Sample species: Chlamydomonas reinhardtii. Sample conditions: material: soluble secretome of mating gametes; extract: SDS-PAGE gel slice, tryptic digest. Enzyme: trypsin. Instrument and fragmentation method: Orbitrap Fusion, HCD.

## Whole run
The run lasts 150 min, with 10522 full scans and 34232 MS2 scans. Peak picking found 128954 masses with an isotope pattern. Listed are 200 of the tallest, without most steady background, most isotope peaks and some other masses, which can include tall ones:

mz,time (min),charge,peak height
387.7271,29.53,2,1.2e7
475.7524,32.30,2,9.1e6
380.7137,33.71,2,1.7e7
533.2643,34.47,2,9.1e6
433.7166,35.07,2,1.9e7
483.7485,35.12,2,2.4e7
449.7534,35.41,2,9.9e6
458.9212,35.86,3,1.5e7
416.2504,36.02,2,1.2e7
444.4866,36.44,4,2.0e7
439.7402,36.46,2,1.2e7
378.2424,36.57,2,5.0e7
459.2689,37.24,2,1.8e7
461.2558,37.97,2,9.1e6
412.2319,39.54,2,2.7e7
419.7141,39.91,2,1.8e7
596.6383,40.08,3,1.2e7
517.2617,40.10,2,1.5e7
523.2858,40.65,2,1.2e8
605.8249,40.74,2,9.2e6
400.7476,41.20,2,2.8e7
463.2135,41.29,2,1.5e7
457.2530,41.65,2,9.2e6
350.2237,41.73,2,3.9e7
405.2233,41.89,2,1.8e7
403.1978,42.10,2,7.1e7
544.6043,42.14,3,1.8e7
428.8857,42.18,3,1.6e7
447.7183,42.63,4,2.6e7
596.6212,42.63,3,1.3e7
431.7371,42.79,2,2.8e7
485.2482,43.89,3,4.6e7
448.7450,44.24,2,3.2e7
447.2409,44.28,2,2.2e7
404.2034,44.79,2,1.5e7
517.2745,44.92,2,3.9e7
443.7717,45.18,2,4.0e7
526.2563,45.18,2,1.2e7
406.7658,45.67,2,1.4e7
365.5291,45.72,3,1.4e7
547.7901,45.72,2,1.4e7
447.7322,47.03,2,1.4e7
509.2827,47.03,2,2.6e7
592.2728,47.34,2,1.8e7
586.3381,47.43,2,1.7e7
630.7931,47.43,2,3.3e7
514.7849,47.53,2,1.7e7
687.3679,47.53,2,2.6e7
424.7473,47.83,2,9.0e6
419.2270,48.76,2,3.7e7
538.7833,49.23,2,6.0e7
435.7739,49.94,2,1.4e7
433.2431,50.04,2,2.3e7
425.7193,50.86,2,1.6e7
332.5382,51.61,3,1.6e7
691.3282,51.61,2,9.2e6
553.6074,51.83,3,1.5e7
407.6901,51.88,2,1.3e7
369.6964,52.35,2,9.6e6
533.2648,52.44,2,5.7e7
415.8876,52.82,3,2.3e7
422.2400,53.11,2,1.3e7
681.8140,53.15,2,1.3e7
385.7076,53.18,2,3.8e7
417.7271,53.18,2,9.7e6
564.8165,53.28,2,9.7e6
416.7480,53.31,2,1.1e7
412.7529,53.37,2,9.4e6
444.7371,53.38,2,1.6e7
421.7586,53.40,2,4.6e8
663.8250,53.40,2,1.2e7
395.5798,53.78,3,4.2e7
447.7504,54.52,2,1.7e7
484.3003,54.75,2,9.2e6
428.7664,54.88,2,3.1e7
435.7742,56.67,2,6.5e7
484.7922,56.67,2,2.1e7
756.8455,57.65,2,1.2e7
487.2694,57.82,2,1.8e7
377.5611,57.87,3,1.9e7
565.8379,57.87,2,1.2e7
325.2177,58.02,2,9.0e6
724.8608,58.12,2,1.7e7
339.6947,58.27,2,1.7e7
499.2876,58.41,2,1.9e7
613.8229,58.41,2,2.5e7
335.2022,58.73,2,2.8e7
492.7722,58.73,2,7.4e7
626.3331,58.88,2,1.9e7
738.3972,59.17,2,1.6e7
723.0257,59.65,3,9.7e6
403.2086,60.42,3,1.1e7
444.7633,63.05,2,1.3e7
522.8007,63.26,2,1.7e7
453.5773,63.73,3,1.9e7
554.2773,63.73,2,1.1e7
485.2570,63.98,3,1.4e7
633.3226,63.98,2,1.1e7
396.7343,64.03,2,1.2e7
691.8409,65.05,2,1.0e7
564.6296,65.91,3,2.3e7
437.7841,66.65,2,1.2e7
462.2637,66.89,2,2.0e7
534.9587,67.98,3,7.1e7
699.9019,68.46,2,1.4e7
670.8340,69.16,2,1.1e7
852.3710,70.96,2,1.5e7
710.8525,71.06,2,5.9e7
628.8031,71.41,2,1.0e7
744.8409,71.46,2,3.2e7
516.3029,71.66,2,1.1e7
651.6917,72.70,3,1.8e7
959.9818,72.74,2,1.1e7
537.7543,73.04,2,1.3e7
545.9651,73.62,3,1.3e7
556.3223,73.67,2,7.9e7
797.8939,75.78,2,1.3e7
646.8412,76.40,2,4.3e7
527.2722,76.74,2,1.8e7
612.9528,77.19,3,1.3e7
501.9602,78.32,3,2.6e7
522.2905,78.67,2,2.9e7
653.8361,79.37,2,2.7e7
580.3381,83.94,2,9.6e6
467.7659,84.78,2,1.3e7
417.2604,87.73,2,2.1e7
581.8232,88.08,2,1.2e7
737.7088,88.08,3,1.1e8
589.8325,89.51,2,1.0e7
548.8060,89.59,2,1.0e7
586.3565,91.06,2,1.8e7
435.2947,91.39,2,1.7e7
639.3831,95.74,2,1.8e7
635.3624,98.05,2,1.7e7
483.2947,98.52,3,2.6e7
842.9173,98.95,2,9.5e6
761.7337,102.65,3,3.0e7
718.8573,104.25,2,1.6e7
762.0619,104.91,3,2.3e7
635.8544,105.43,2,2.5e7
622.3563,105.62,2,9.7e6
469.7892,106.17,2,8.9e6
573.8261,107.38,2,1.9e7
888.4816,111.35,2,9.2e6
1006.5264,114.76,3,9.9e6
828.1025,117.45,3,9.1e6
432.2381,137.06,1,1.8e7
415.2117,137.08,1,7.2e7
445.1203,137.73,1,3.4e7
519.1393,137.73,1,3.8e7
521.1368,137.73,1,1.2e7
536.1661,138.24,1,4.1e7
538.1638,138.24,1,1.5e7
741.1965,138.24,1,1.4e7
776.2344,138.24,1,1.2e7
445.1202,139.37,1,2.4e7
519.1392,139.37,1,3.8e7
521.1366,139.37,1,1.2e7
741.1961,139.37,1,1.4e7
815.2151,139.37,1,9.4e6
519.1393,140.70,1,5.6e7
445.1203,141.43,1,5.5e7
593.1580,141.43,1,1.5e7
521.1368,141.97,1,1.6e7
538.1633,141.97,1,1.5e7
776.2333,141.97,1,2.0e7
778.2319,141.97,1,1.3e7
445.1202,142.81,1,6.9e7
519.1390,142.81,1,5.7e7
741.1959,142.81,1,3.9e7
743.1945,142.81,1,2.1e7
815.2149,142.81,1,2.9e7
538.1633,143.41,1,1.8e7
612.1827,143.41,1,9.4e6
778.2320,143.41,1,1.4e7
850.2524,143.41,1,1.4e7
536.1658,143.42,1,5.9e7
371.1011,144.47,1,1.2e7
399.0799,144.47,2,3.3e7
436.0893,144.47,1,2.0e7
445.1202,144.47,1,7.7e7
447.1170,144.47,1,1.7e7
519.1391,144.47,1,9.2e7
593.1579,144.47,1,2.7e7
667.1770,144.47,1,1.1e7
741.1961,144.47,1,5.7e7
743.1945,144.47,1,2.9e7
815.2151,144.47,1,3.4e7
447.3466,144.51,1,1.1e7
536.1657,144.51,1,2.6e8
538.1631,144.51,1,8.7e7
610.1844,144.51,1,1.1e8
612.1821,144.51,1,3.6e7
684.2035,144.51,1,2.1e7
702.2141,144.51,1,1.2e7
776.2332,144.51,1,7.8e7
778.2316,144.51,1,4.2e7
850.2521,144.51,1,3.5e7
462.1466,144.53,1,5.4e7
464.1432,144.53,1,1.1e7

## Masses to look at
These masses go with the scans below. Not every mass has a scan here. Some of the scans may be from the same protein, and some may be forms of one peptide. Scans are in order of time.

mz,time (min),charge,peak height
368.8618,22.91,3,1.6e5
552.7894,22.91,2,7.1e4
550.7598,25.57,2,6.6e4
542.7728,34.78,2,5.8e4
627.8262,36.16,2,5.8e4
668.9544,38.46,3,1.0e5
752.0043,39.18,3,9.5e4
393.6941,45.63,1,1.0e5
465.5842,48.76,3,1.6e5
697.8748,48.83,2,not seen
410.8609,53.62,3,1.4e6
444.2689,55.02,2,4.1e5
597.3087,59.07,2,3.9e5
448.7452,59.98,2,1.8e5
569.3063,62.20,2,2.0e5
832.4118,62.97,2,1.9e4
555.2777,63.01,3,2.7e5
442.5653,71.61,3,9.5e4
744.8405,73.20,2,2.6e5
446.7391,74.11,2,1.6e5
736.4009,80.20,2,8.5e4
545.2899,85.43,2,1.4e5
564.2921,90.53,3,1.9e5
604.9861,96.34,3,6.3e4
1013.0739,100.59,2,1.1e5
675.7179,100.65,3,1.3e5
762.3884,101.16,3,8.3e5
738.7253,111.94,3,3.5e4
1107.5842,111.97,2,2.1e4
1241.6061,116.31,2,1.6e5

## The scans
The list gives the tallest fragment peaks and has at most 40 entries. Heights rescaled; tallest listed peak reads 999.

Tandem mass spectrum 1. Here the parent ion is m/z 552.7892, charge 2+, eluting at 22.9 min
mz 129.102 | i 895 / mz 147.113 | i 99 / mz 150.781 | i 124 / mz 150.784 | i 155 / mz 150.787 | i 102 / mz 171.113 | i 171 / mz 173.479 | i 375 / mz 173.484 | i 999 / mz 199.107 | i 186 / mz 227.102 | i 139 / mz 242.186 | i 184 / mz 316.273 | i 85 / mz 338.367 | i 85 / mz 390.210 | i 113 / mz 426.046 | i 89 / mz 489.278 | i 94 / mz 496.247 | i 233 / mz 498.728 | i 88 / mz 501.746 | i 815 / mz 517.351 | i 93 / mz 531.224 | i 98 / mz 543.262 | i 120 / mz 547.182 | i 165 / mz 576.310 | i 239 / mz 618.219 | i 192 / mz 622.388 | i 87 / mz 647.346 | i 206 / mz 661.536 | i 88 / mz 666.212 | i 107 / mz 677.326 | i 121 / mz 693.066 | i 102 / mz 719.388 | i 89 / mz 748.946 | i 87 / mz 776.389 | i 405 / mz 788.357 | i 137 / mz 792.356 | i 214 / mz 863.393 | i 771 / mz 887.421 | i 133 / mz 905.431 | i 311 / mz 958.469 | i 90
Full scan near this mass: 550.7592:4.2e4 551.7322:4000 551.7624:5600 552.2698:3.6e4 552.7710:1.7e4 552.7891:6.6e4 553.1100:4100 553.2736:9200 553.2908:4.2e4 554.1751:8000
Peak identities: 129.102 y1-H2O, 147.113 y1, 242.186 b2, 496.247 y9++, 677.326 y6, 788.357 b7, 792.356 y7, 863.393 y8, 958.469 b9
Best match: LKADC[Carbamidomethyl]EAAVK, probability 0.99
Likely co-fragmented peptide: TPEEASVNTR, charge 2, m/z 552.27; its peaks: 199.107 b2, 390.210 y3, 489.278 y4, 576.310 y5, 647.346 y6, 776.389 y7, 905.431 y8

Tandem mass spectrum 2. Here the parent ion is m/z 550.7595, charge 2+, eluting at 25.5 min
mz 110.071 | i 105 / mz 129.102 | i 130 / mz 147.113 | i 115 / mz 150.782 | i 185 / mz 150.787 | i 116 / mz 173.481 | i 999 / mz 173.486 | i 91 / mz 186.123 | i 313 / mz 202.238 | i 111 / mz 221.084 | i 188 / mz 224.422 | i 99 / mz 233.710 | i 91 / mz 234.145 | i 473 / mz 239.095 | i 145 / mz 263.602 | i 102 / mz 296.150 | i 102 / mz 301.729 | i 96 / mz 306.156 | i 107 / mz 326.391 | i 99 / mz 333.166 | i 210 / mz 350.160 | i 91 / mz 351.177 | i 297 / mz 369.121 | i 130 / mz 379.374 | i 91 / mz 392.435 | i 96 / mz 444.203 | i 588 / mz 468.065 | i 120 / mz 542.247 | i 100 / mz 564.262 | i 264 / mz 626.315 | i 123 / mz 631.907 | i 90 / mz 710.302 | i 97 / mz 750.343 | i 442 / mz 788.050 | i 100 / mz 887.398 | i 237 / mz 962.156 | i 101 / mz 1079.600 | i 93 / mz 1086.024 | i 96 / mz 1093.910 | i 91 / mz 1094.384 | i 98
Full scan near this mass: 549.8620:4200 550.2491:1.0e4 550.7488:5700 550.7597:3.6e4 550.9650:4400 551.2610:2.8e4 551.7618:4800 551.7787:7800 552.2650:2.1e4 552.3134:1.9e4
Peak identities: none made
Best match: no peptide assigned

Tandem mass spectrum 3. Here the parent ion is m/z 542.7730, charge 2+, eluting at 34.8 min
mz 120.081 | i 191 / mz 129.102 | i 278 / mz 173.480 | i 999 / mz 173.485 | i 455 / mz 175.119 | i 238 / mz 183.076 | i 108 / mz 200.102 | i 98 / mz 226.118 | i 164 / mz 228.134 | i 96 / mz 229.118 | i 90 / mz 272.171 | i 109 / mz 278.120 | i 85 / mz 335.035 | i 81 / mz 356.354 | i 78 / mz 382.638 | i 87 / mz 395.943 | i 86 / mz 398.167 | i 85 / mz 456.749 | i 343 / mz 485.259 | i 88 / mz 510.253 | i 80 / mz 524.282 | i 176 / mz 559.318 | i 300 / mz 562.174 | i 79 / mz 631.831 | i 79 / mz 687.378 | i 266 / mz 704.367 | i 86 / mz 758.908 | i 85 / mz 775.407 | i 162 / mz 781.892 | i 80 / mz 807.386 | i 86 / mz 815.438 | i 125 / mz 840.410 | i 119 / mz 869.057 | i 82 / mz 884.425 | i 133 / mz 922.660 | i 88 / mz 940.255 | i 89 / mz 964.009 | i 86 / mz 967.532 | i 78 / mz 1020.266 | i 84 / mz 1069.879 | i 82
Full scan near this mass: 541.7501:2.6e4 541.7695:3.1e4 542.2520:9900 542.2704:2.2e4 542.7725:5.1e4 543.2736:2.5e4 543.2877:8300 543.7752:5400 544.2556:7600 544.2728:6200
Peak identities: 175.119 y1, 398.167 b4, 456.749 y8++, 485.259 y9++, 559.318 y5, 687.378 y6, 815.438 y7
Best match: DGPQQAEALR, probability 0.99

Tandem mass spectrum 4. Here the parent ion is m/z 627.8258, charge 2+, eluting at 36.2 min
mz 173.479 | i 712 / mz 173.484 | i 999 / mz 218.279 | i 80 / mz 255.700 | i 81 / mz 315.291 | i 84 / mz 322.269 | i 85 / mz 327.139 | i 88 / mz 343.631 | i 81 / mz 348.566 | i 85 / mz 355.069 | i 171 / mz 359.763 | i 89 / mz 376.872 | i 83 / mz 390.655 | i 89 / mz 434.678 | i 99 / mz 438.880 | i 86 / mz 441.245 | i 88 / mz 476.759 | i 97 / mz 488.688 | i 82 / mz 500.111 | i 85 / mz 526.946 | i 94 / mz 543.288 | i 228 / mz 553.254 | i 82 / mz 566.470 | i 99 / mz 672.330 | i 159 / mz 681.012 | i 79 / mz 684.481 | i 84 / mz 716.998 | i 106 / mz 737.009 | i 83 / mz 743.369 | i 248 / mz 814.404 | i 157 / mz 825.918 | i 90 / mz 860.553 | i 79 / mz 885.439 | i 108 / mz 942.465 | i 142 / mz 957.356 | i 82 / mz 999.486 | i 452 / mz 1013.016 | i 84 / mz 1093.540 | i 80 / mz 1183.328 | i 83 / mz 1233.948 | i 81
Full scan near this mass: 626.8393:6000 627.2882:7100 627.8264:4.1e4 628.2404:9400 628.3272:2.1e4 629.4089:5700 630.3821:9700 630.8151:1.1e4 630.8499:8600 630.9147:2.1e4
Peak identities: 441.245 b6, 543.288 y5, 672.330 y6, 743.369 y7, 814.404 y8, 885.439 y9, 942.465 y10, 999.486 y11
Best match: AAIGGAAAEPAAER, probability 0.99

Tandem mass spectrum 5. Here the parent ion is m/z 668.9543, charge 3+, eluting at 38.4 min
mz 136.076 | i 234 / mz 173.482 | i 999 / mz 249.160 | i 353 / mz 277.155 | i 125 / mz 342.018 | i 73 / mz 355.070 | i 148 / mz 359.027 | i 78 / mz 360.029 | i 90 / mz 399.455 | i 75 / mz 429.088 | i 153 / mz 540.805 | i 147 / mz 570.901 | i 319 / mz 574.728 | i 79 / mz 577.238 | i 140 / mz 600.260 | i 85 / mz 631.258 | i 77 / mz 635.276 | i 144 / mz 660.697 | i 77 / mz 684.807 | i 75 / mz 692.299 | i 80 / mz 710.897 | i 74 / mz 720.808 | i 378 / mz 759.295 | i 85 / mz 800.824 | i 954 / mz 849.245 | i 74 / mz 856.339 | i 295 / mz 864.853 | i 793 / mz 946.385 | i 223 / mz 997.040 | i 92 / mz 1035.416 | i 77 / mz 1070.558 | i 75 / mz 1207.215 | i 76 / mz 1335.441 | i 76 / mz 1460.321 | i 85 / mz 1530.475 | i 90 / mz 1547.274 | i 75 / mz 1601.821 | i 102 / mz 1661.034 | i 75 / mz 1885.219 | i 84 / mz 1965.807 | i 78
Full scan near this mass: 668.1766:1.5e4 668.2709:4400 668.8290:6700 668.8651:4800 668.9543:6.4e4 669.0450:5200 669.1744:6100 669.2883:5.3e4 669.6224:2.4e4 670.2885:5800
Peak identities: 136.076 immonium Y, 249.160 a2, 277.155 b2, 631.258 y15+++, 635.276 y10++, 692.299 y11++, 720.808 y12++, 800.824 y13++, 856.339 y14-NH3++, 864.853 y14++, 946.385 y15++
Best match: IYQC[Carbamidomethyl]GNAAC[Carbamidomethyl]ERPSC[Carbamidomethyl]YR, probability 0.90

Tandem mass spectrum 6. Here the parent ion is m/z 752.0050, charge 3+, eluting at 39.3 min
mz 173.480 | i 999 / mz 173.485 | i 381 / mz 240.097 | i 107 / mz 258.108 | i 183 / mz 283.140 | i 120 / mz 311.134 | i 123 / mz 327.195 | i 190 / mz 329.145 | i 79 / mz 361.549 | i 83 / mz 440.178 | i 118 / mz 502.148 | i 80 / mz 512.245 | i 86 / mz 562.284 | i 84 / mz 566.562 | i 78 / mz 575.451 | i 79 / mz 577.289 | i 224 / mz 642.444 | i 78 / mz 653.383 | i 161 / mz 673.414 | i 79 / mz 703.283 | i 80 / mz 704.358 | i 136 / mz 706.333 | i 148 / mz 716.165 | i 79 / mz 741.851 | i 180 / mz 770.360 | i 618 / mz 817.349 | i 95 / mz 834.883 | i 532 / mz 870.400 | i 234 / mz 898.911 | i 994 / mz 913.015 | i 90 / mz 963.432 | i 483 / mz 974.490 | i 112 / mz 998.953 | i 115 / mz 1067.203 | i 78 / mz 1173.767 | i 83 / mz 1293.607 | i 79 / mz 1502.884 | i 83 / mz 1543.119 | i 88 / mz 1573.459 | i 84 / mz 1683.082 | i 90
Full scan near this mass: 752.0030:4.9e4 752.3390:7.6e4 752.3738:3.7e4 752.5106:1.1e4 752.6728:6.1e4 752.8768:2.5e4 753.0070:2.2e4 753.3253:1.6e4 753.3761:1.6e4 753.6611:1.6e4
Peak identities: 240.097 b3-H2O, 258.108 b3, 311.134 b4-H2O, 327.195 y6++, 329.145 b4, 440.178 b5-H2O, 577.289 y12++, 653.383 y6, 706.333 y14++, 741.851 y15++, 770.360 y16++, 834.883 y17++, 870.400 y18++, 898.911 y19++, 963.432 y20++, 998.953 y21++
Best match: EGAAEGAEGAEEGAAGEDGARPPR, probability 0.90

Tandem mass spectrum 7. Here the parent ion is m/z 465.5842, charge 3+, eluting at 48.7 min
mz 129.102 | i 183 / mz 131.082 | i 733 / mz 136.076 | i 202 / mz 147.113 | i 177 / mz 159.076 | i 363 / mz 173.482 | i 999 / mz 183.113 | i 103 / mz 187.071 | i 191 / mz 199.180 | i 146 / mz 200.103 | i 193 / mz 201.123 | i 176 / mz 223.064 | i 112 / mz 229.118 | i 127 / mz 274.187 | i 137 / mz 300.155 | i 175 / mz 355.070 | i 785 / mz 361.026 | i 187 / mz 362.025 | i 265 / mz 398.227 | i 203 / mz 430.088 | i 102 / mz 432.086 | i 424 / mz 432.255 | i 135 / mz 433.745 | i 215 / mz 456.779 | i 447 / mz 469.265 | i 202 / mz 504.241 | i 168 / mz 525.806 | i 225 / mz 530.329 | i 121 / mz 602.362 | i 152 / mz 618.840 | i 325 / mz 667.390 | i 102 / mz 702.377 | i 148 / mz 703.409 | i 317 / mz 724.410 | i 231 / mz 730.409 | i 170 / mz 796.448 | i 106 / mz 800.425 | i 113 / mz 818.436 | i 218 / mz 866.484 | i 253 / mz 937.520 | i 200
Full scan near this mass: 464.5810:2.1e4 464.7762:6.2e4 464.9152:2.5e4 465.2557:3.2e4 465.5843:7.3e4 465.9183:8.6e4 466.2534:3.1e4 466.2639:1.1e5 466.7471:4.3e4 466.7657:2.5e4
Peak identities: 129.102 y1-H2O, 131.082 a2, 147.113 y1, 159.076 b2, 200.103 int. AAG, 300.155 int. GEL, 398.227 y9++, 433.745 y10++, 469.265 y11++, 525.806 y12++, 530.329 y6, 618.840 y14++, 667.390 y7, 724.410 y8, 866.484 y10, 937.520 y11
Best match: SAGELAAAGHAAAAVK, probability 0.99

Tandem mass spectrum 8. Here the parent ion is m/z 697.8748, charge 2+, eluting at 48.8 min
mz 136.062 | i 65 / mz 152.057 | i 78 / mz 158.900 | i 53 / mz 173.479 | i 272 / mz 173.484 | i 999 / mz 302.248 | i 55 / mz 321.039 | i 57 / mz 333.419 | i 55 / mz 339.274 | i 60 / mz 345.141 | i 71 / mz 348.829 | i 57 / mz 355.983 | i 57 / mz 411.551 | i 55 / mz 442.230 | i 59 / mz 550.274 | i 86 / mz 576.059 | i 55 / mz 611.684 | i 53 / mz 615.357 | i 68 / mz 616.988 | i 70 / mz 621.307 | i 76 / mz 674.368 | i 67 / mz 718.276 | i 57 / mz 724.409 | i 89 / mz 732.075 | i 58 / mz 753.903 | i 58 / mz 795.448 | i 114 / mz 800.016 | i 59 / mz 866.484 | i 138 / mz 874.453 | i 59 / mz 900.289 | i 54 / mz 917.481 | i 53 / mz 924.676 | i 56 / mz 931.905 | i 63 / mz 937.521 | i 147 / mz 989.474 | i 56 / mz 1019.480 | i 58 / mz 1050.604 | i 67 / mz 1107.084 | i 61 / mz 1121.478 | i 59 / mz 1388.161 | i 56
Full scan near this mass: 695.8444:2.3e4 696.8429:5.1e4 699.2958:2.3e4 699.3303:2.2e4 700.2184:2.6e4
Same neutral mass as scan 7, at another charge and at about the same time. Recurring here: that scan's y8, y10 and y11.
Peak identities: 345.141 b4, 724.409 y8, 795.448 y9, 866.484 y10, 937.521 y11, 989.474 b12-H2O, 1050.604 y12
Best match: SAGELAAAGHAAAAVK, probability 0.90

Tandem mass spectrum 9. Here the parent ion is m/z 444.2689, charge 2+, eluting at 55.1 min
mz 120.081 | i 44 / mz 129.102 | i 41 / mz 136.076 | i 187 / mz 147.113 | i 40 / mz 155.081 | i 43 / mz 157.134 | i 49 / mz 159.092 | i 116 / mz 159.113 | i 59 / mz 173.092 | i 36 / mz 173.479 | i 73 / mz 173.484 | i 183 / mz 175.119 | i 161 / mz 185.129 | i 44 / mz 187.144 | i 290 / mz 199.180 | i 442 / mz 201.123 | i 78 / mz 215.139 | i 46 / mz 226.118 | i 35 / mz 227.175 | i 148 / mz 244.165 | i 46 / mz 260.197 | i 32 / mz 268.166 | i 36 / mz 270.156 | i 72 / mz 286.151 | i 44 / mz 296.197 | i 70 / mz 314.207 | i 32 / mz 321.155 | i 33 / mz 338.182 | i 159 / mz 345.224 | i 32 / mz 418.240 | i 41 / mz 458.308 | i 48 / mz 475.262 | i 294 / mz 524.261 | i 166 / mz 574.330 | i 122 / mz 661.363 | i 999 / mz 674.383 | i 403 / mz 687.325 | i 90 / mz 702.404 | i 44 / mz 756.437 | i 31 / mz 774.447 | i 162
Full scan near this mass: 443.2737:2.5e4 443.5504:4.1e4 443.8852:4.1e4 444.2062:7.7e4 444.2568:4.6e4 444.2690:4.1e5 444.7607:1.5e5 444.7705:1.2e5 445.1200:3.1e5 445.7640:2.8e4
Peak identities: 175.119 y1, 199.180 a2, 201.123 int. LS, 227.175 b2, 296.197 b3-H2O, 314.207 b3, 418.240 y4, 475.262 y5, 574.330 y6, 661.363 y7, 756.437 y8-H2O, 774.447 y8
Best match: ILSVGSVGR, probability 0.99

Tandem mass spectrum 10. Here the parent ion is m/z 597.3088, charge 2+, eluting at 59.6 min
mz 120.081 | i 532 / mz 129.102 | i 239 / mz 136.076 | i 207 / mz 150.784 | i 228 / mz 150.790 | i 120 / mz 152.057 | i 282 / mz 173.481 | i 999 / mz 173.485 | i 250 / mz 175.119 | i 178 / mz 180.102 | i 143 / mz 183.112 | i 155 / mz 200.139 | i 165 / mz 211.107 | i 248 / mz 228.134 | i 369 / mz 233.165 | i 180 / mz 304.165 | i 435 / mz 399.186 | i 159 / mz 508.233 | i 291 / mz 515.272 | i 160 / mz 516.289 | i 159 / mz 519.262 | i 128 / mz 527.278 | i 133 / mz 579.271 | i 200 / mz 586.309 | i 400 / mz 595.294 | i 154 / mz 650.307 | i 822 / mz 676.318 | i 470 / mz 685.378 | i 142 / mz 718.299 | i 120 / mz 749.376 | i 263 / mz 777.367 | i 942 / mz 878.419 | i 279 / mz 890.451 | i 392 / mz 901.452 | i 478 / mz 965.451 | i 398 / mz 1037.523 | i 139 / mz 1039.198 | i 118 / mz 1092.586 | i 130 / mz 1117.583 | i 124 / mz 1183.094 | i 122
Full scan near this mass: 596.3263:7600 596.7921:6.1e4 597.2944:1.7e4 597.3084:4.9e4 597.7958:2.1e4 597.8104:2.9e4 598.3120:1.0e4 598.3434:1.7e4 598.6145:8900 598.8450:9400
Peak identities: 120.081 immonium F, 129.102 a2, 175.119 y1, 304.165 b3, 516.289 y5, 519.262 y9++, 676.318 y6, 777.367 y7, 890.451 y8, 1037.523 y9
Best match: GVFLTC[Carbamidomethyl]QAAAR, probability 0.99
Likely co-fragmented peptide: LNSEVAAWM[Oxidation]R, charge 2, m/z 596.79; its peaks: 228.134 b2, 508.233 y3, 579.271 y4, 650.307 y5, 749.376 y6, 878.419 y7, 965.451 y8

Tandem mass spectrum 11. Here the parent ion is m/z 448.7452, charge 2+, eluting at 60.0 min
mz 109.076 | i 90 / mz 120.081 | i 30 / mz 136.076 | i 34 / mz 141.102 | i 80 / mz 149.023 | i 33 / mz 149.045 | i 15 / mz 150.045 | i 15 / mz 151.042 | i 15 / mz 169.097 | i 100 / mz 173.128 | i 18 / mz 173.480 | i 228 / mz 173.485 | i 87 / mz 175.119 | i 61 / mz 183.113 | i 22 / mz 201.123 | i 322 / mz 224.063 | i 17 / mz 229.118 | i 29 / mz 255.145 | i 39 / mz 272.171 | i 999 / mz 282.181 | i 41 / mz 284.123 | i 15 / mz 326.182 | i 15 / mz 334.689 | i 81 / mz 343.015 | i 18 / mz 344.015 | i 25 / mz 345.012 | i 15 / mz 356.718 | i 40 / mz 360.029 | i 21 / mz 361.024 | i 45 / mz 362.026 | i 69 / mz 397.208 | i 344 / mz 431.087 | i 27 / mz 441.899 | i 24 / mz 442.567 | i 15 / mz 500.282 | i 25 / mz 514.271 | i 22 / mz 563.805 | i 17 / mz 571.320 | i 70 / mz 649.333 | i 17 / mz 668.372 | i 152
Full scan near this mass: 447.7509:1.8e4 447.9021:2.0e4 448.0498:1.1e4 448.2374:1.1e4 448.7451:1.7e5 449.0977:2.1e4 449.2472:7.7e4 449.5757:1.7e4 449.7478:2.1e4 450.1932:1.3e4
Peak identities: 141.102 int. PA-CO, 169.097 int. PA, 175.119 y1, 201.123 a2, 229.118 b2, 255.145 y2-NH3, 272.171 y2, 282.181 int. LPA, 334.689 y6++, 397.208 b4, 500.282 y4, 571.320 y5, 668.372 y6
Best match: DLPAIDPR, probability 0.99

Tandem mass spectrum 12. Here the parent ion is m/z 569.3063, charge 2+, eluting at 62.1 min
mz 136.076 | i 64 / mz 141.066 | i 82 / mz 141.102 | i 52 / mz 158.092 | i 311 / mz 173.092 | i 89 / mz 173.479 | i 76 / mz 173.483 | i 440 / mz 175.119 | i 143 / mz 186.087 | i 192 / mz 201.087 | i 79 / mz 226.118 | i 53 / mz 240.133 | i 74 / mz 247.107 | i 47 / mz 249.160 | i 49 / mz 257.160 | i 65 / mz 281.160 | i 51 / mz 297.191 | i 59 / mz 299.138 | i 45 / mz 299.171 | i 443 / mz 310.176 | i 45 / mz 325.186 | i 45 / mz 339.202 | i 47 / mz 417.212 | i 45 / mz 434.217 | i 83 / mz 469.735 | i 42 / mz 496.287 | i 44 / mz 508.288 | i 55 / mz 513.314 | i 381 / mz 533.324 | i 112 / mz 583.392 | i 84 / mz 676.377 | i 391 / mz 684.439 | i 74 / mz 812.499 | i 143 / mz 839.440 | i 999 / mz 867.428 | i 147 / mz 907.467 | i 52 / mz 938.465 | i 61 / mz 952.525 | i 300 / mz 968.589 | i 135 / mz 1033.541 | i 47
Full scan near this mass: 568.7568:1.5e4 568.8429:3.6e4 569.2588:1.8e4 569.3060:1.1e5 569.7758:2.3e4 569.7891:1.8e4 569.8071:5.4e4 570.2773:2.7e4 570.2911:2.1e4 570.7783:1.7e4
Peak identities: 136.076 immonium Y, 158.092 a2, 175.119 y1, 186.087 b2, 240.133 int. PAA, 257.160 y5++, 281.160 b3-H2O, 299.171 b3, 339.202 int. PAAV, 496.287 y5-NH3, 513.314 y5, 676.377 y6, 839.440 y7, 952.525 y8
Best match: NAIYYPAAVR, probability 0.99
Likely co-fragmented peptide: APGVQTPVIVR, charge 2, m/z 568.84; its peaks: 226.118 b3, 325.186 b4, 583.392 y5, 684.439 y6, 812.499 y7, 968.589 y9

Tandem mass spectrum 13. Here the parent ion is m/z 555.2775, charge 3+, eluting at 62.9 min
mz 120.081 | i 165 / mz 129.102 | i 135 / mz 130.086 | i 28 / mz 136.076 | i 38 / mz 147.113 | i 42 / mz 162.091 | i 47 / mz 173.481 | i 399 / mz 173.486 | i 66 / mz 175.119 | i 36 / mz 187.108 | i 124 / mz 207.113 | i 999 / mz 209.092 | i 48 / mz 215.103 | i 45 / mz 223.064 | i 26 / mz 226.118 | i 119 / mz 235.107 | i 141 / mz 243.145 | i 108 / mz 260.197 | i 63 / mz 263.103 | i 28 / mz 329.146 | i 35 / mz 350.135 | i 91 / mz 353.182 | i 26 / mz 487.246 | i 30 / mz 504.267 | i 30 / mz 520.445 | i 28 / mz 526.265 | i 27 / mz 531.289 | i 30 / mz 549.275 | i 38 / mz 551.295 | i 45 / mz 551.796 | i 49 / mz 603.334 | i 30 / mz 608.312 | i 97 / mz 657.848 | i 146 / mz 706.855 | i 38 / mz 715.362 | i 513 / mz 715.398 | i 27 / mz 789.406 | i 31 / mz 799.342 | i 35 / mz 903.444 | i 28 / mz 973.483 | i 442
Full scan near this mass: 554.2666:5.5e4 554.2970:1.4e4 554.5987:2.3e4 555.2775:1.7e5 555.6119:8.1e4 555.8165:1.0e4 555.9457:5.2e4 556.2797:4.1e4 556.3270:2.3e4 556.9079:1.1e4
Peak identities: 120.081 immonium F, 129.102 y1-H2O, 130.086 y1-NH3, 147.113 y1, 187.108 int. DV-CO, 207.113 a2, 215.103 int. DV, 235.107 b2, 243.145 int. NK, 260.197 y2, 263.103 int. FD, 329.146 int. DVN, 350.135 b3, 487.246 y9++, 504.267 y4, 526.265 y14+++, 549.275 p-H2O+++, 551.295 y10++, 551.796 y10++ M+1, 603.334 y5, 608.312 y11++, 657.848 y12++, 706.855 y13-NH3++, 715.362 y13++, 973.483 y9
Best match: SFDVNKPGSEVDELK, probability 0.99

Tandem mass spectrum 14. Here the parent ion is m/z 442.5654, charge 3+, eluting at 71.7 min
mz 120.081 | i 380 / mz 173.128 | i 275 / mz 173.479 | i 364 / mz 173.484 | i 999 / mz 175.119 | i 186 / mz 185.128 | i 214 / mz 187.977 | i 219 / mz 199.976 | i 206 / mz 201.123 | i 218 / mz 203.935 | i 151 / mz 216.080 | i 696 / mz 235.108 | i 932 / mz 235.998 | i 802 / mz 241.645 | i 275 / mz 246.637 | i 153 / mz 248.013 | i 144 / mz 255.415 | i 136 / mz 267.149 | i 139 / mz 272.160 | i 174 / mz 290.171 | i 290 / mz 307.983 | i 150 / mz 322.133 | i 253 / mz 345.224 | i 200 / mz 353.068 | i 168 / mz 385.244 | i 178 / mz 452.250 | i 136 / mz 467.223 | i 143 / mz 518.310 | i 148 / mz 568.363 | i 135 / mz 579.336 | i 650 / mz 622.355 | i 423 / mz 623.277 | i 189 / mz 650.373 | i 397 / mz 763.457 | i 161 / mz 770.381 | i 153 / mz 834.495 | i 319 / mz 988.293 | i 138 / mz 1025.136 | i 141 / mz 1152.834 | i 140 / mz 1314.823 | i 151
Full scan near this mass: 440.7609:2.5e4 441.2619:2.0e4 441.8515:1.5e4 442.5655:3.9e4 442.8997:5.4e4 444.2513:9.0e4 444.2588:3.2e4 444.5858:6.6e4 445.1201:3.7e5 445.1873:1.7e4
Peak identities: 175.119 y1, 241.645 y4++, 272.160 int. SLA, 290.171 y5++, 345.224 y3, 385.244 int. SLAL, 579.336 y5, 650.373 y6, 763.457 y7, 834.495 y8
Best match: C[Carbamidomethyl]MSLALAPHGIR, probability 0.99

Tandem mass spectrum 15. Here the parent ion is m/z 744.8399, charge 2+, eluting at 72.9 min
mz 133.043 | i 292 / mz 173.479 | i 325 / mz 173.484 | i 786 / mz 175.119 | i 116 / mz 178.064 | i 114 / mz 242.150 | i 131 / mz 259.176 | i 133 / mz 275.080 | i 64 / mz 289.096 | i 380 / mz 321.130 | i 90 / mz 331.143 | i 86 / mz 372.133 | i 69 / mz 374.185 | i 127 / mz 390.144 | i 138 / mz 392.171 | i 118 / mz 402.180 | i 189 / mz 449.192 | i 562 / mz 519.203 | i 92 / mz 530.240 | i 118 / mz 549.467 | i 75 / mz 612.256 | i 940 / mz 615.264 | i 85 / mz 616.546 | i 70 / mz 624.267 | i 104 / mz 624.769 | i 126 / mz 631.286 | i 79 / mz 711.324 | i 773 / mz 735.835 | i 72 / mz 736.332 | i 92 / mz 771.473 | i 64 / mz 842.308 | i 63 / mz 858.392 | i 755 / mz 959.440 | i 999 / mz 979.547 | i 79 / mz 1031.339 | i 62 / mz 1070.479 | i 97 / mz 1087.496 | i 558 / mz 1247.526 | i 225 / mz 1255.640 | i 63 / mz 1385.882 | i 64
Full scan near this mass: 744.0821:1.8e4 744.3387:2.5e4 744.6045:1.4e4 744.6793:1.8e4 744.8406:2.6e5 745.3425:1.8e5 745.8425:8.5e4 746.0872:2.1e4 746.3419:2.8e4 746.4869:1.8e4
Peak identities: none made
Best match: no confident match

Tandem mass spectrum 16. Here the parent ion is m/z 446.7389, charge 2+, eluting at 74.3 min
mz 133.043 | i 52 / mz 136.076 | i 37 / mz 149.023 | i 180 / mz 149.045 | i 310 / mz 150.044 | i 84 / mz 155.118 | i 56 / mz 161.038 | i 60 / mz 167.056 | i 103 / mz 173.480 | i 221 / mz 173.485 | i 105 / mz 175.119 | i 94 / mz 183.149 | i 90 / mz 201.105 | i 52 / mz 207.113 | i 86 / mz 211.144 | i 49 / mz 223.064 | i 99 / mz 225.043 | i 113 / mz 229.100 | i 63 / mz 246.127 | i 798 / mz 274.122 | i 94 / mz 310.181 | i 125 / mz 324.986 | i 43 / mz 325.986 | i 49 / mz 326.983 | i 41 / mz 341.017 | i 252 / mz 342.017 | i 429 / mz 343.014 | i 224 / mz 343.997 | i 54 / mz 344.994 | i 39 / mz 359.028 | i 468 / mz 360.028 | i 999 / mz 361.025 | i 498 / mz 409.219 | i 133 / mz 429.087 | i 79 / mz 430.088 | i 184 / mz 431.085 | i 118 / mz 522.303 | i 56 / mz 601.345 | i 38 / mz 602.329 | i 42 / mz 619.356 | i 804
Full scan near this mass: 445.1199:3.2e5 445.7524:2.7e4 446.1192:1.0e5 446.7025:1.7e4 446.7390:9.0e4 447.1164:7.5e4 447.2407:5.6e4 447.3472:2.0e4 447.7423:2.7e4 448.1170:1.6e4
Peak identities: 133.043 a1, 175.119 y1, 246.127 a2, 274.122 b2, 310.181 y5++, 409.219 y3, 522.303 y4, 601.345 y5-H2O, 602.329 y5-NH3, 619.356 y5
Best match: C[Carbamidomethyl]IPIFSR, probability 0.99

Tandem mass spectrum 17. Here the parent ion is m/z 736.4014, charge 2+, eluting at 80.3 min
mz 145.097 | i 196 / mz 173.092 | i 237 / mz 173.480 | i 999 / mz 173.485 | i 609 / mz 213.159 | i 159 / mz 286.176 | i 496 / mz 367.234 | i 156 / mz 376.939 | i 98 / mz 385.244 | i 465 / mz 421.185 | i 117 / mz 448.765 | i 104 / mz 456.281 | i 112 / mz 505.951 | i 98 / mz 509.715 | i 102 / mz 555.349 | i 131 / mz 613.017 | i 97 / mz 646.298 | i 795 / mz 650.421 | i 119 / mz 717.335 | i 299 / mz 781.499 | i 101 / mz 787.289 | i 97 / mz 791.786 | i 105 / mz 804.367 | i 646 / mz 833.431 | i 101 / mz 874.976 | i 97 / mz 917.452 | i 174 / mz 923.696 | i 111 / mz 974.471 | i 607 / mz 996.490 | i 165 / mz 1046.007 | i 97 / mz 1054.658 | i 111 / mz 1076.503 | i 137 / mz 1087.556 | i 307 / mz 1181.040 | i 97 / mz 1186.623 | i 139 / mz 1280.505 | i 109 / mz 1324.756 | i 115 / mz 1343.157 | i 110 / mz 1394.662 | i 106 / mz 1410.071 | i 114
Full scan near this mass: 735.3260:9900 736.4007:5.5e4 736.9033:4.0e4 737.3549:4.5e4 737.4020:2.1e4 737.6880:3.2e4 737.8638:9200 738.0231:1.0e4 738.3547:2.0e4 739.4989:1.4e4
Peak identities: 145.097 a2, 173.092 b2, 213.159 int. LV, 286.176 b3, 367.234 b4-H2O, 385.244 b4, 421.185 y4, 555.349 b6, 646.298 y6, 650.421 b7-H2O, 717.335 y7, 804.367 y8, 917.452 y9, 974.471 y10, 1087.556 y11, 1186.623 y12
Best match: TALVLGISAPQGC[Carbamidomethyl]GK, probability 0.99

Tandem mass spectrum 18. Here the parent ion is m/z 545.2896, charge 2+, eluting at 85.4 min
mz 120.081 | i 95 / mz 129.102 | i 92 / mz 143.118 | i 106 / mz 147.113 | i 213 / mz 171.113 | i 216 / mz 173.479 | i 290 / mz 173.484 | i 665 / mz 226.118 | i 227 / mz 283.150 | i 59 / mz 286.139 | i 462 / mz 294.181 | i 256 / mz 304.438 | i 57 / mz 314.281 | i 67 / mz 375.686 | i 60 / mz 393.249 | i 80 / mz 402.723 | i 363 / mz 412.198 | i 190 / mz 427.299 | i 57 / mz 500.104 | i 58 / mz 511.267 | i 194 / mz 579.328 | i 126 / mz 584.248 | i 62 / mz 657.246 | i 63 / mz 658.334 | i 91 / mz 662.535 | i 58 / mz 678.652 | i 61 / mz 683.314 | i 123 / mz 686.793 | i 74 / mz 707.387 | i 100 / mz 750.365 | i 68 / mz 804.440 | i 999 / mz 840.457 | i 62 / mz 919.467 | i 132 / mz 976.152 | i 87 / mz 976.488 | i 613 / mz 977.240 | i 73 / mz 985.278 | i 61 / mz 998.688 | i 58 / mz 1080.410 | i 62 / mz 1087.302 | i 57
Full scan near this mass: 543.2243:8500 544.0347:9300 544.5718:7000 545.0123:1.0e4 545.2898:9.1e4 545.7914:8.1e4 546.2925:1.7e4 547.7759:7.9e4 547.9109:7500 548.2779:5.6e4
Peak identities: 120.081 immonium F, 129.102 y1-H2O, 143.118 a2, 147.113 y1, 171.113 b2, 226.118 int. PQ, 286.139 b3, 294.181 y2, 393.249 y3, 402.723 y6++, 412.198 int. PQW, 511.267 int. PQWV, 579.328 y4, 658.334 int. PQWVF, 707.387 y5, 804.440 y6, 919.467 y7, 976.488 y8
Best match: IGDPQWVFK, probability 0.99

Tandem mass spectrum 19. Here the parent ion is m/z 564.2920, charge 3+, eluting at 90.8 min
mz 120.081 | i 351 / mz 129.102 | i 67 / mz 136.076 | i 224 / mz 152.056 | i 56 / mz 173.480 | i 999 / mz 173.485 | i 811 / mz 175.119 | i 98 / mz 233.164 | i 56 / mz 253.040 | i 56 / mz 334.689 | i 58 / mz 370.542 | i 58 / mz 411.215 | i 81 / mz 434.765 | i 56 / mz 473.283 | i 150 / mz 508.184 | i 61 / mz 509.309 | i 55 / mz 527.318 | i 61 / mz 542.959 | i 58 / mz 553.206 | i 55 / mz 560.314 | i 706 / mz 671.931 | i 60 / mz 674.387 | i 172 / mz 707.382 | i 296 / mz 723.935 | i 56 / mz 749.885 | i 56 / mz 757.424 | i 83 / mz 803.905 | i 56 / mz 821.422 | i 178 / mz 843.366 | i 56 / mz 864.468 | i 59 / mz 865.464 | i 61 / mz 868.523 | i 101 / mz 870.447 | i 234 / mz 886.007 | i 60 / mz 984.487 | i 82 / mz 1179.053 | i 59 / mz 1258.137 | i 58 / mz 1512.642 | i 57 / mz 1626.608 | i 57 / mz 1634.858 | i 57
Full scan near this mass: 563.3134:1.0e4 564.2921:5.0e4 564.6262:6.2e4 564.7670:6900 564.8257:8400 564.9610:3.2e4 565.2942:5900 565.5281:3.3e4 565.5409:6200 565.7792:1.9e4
Peak identities: 120.081 immonium F, 136.076 immonium Y, 175.119 y1, 411.215 b7++, 473.283 y4, 509.309 b5-H2O, 527.318 b5, 542.959 p-CH4SO+++, 560.314 y5, 674.387 b6, 707.382 y6, 757.424 b7-CH4SO, 821.422 b7, 870.447 y7, 984.487 b8
Best match: KPLTSFM[Oxidation]YFSNAIR, probability 0.99

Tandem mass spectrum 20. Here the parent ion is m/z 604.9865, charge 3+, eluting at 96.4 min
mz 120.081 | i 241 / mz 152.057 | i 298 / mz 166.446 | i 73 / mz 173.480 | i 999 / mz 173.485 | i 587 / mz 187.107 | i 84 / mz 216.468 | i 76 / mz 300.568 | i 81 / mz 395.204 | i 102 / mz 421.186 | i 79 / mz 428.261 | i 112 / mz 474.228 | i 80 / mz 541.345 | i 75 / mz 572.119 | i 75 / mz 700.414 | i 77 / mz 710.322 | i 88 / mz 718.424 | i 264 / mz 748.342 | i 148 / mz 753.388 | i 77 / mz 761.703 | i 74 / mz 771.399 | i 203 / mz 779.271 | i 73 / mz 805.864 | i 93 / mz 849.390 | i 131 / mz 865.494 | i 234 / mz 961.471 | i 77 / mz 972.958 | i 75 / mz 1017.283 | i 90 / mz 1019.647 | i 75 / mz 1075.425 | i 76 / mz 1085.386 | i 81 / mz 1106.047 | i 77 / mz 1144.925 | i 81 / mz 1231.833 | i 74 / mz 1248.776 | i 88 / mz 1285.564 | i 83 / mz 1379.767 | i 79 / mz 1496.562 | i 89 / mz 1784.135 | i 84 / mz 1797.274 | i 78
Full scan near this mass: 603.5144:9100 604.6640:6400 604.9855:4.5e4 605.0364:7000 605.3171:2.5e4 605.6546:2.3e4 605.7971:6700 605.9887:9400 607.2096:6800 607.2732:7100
Peak identities: 120.081 immonium F, 395.204 b4, 421.186 y3, 700.414 b7-H2O, 718.424 b7, 748.342 y6, 849.390 y7, 865.494 b8
Best match: SHGIPLLFVTNNVC[Carbamidomethyl]NK, probability 0.90

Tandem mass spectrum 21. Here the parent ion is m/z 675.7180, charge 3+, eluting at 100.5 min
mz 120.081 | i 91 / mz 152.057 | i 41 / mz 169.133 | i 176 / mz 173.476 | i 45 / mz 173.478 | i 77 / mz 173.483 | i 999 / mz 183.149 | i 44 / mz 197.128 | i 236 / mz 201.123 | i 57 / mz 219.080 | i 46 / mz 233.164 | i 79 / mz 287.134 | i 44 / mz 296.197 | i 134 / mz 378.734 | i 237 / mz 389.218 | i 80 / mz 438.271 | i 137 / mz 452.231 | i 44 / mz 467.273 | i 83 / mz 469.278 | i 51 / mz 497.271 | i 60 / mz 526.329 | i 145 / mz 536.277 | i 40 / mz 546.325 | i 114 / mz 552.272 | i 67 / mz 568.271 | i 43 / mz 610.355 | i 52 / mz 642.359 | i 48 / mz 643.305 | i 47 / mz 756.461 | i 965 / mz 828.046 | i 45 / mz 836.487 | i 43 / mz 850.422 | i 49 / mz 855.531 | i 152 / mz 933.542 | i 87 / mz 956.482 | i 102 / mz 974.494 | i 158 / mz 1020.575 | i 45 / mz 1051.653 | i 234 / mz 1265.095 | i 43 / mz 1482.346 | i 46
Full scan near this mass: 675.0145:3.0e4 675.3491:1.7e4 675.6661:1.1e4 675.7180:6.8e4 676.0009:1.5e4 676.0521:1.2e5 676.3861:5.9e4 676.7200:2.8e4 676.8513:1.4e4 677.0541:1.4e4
Peak identities: 120.081 immonium F, 169.133 int. PV-CO, 197.128 int. PV, 201.123 int. IS, 233.164 a2, 287.134 int. QGT, 296.197 int. PVV, 378.734 y7++, 389.218 b3, 497.271 int. PISAQ, 526.329 y10++, 546.325 y5, 610.355 int. PISAQL, 642.359 b6-H2O, 756.461 y7, 855.531 y8, 956.482 b10-H2O, 974.494 b10, 1051.653 y10
Best match: FIQGTIADGAPVVPISAQLK, probability 0.90

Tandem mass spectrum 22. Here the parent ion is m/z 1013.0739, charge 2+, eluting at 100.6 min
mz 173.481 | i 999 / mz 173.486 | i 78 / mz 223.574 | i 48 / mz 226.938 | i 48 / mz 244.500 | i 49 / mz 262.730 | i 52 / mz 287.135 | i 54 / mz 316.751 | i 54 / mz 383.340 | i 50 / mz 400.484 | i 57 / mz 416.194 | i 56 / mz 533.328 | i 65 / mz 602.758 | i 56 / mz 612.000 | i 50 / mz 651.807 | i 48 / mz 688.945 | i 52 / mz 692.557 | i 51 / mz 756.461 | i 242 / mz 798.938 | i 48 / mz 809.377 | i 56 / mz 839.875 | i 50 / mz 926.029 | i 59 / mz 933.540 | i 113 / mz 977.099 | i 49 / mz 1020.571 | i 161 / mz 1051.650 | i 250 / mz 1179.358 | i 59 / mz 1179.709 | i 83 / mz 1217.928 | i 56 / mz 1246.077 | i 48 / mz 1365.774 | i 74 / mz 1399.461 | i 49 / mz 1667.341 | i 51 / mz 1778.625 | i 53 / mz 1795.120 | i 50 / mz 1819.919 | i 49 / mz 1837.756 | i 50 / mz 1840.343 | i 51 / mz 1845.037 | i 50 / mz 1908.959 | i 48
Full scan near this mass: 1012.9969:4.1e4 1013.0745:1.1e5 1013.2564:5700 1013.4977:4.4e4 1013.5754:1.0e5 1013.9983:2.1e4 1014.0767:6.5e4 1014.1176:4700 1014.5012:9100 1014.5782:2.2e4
Peak identities: 756.461 y7, 1051.650 y10, 1179.709 y12, 1365.774 y14
Best match: FIQGTIADGAPVVPISAQLK, probability 0.60; alternatively something else, probability 0.40

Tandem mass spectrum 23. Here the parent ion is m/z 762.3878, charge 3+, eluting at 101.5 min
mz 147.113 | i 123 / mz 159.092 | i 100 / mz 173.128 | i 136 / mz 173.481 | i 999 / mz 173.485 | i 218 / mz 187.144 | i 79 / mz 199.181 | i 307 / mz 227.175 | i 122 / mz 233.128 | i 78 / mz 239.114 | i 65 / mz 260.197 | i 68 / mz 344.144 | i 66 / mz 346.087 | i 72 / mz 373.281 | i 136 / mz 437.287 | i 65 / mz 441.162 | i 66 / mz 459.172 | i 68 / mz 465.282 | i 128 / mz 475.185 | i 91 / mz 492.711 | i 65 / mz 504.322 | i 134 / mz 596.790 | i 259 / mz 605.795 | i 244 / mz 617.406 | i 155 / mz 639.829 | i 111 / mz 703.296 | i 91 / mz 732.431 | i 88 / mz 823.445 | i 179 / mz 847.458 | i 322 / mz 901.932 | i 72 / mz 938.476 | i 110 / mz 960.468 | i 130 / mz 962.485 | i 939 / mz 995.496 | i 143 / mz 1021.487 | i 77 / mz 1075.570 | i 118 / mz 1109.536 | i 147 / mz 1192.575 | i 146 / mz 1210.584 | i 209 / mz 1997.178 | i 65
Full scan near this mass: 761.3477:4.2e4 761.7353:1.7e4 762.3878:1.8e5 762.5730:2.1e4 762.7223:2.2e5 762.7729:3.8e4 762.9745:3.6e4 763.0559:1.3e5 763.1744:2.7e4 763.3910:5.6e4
Peak identities: none made
Best match: no peptide assigned

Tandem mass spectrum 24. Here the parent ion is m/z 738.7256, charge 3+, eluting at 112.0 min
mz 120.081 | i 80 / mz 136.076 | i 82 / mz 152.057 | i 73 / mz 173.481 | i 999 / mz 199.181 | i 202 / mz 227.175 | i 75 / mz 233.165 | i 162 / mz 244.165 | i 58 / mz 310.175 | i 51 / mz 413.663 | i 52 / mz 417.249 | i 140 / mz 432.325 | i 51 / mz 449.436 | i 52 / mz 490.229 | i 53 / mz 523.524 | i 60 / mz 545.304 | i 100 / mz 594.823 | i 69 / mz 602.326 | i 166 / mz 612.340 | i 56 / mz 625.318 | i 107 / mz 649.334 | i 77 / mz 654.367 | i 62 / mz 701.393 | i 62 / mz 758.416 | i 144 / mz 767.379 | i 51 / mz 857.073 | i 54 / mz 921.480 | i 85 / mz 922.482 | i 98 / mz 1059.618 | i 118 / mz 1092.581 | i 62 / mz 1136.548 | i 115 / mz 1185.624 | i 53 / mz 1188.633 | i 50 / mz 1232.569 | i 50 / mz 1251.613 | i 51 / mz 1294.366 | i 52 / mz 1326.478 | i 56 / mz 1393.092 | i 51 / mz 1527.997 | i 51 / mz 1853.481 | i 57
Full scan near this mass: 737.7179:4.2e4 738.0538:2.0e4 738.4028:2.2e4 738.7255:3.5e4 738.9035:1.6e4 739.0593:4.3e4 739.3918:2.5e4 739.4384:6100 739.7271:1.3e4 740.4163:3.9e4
Peak identities: 120.081 immonium F, 136.076 immonium Y, 233.165 a2, 490.229 int. PAYSA, 545.304 y5, 594.823 y12++, 602.326 y6, 701.393 y7, 758.416 y8, 921.480 y9, 922.482 y9 M+1, 1188.633 y12
Best match: FIPAYSAYLPGLYGVGPTTAR, probability 0.90

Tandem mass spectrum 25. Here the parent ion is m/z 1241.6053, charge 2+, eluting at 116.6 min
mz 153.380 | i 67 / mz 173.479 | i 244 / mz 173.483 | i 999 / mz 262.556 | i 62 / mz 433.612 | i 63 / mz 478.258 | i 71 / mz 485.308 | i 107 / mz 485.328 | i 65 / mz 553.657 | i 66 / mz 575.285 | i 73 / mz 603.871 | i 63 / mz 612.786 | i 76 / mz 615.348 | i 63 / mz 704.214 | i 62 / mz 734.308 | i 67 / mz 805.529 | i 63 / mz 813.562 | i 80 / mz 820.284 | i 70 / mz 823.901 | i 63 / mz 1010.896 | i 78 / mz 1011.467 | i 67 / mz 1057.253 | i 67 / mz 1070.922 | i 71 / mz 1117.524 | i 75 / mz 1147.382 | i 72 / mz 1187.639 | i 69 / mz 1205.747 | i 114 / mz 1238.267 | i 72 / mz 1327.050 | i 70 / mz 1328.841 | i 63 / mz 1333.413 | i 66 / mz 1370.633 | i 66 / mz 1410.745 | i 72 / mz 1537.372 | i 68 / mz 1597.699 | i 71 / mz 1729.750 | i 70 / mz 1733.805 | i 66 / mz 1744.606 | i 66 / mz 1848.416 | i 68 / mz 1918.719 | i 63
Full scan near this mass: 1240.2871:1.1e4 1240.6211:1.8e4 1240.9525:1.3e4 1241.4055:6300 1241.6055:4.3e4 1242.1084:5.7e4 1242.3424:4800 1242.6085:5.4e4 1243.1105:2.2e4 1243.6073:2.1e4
Peak identities: none made
Best match: no peptide assigned

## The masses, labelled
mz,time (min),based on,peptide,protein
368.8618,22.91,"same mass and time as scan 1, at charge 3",LKADC[Carbamidomethyl]EAAVK,Ketoreductase domain-containing protein (A8I6B9)
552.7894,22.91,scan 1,LKADC[Carbamidomethyl]EAAVK,Ketoreductase domain-containing protein (A8I6B9)
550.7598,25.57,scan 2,no label,-
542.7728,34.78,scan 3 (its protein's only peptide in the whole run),DGPQQAEALR,GHMP kinase N-terminal domain-containing protein (A0A2K3E2P4) (rests on one peptide)
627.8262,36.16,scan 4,AAIGGAAAEPAAER,C2H2-type domain-containing protein (A8J2L0)
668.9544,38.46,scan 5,IYQC[Carbamidomethyl]GNAAC[Carbamidomethyl]ERPSC[Carbamidomethyl]YR,"Elongation factor Tu, chloroplastic (A8I232)"
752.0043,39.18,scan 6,EGAAEGAEGAEEGAAGEDGARPPR,C2H2-type domain-containing protein (A8J2L0)
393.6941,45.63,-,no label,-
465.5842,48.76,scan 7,SAGELAAAGHAAAAVK,Ketoreductase domain-containing protein (A8I6B9)
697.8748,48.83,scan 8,SAGELAAAGHAAAAVK,Ketoreductase domain-containing protein (A8I6B9)
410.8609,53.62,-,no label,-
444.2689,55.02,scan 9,ILSVGSVGR,Nucleoside phosphorylase domain-containing protein (A0A2K3DGN8)
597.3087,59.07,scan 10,GVFLTC[Carbamidomethyl]QAAAR,Ketoreductase domain-containing protein (A8I6B9)
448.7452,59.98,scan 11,DLPAIDPR,Nuclear gene (Q39605)
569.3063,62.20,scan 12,NAIYYPAAVR,Nuclear gene (Q39605)
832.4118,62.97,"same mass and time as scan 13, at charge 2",SFDVNKPGSEVDELK,"Elongation factor Tu, chloroplastic (A8I232)"
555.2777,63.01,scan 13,SFDVNKPGSEVDELK,"Elongation factor Tu, chloroplastic (A8I232)"
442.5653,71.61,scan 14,C[Carbamidomethyl]MSLALAPHGIR,Ketoreductase domain-containing protein (A8I6B9)
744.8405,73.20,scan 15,no label,-
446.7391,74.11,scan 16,C[Carbamidomethyl]IPIFSR,"Elongation factor Tu, chloroplastic (A8I232)"
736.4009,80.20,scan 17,TALVLGISAPQGC[Carbamidomethyl]GK,Uncharacterized protein (A0A2K3D6U6)
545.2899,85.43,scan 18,IGDPQWVFK,Uncharacterized protein (A0A2K3D6U6)
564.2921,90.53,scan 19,KPLTSFM[Oxidation]YFSNAIR,Uncharacterized protein (A8HXE1)
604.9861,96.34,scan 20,SHGIPLLFVTNNVC[Carbamidomethyl]NK,Nuclear gene (Q39605)
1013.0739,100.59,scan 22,FIQGTIADGAPVVPISAQLK (uncertain),"Elongation factor Tu, chloroplastic (A8I232), if the peptide is right"
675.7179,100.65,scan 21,FIQGTIADGAPVVPISAQLK,"Elongation factor Tu, chloroplastic (A8I232)"
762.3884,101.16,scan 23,no label,-
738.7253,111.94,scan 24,FIPAYSAYLPGLYGVGPTTAR,Uncharacterized protein (A0A2K3D6U6)
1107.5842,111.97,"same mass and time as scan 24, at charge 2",FIPAYSAYLPGLYGVGPTTAR,Uncharacterized protein (A0A2K3D6U6)
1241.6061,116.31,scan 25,no label,-

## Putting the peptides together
- Scans 1, 7, 8, 10 and 14: 4 peptides of Ketoreductase domain-containing protein (CHLRE_07g315750v5, A8I6B9). These scans cover residues 52-67, 72-81, 123-133 and 181-192 of its 267 residues.
- Scans 4 and 6: 2 peptides of C2H2-type domain-containing protein (CHLRE_03g152150v5, A8J2L0). These scans cover residues 65-88 and 231-244 of its 413 residues.
- Scans 5, 13, 16 and 21: 4 peptides of Elongation factor Tu, chloroplastic (CHLRE_02g098450v5, A8I232). These scans cover residues 81-96, 201-220, 252-266 and 302-308 of its 462 residues. Scan 22 may belong here too.
- Scans 11, 12 and 20: 3 peptides of Nuclear gene (Q39605). These scans cover residues 185-192, 275-284 and 292-307 of its 432 residues.
- Scans 17, 18 and 24: 3 peptides of Uncharacterized protein (CHLRE_12g542300v5, A0A2K3D6U6). These scans cover residues 174-188, 348-356 and 385-405 of its 429 residues.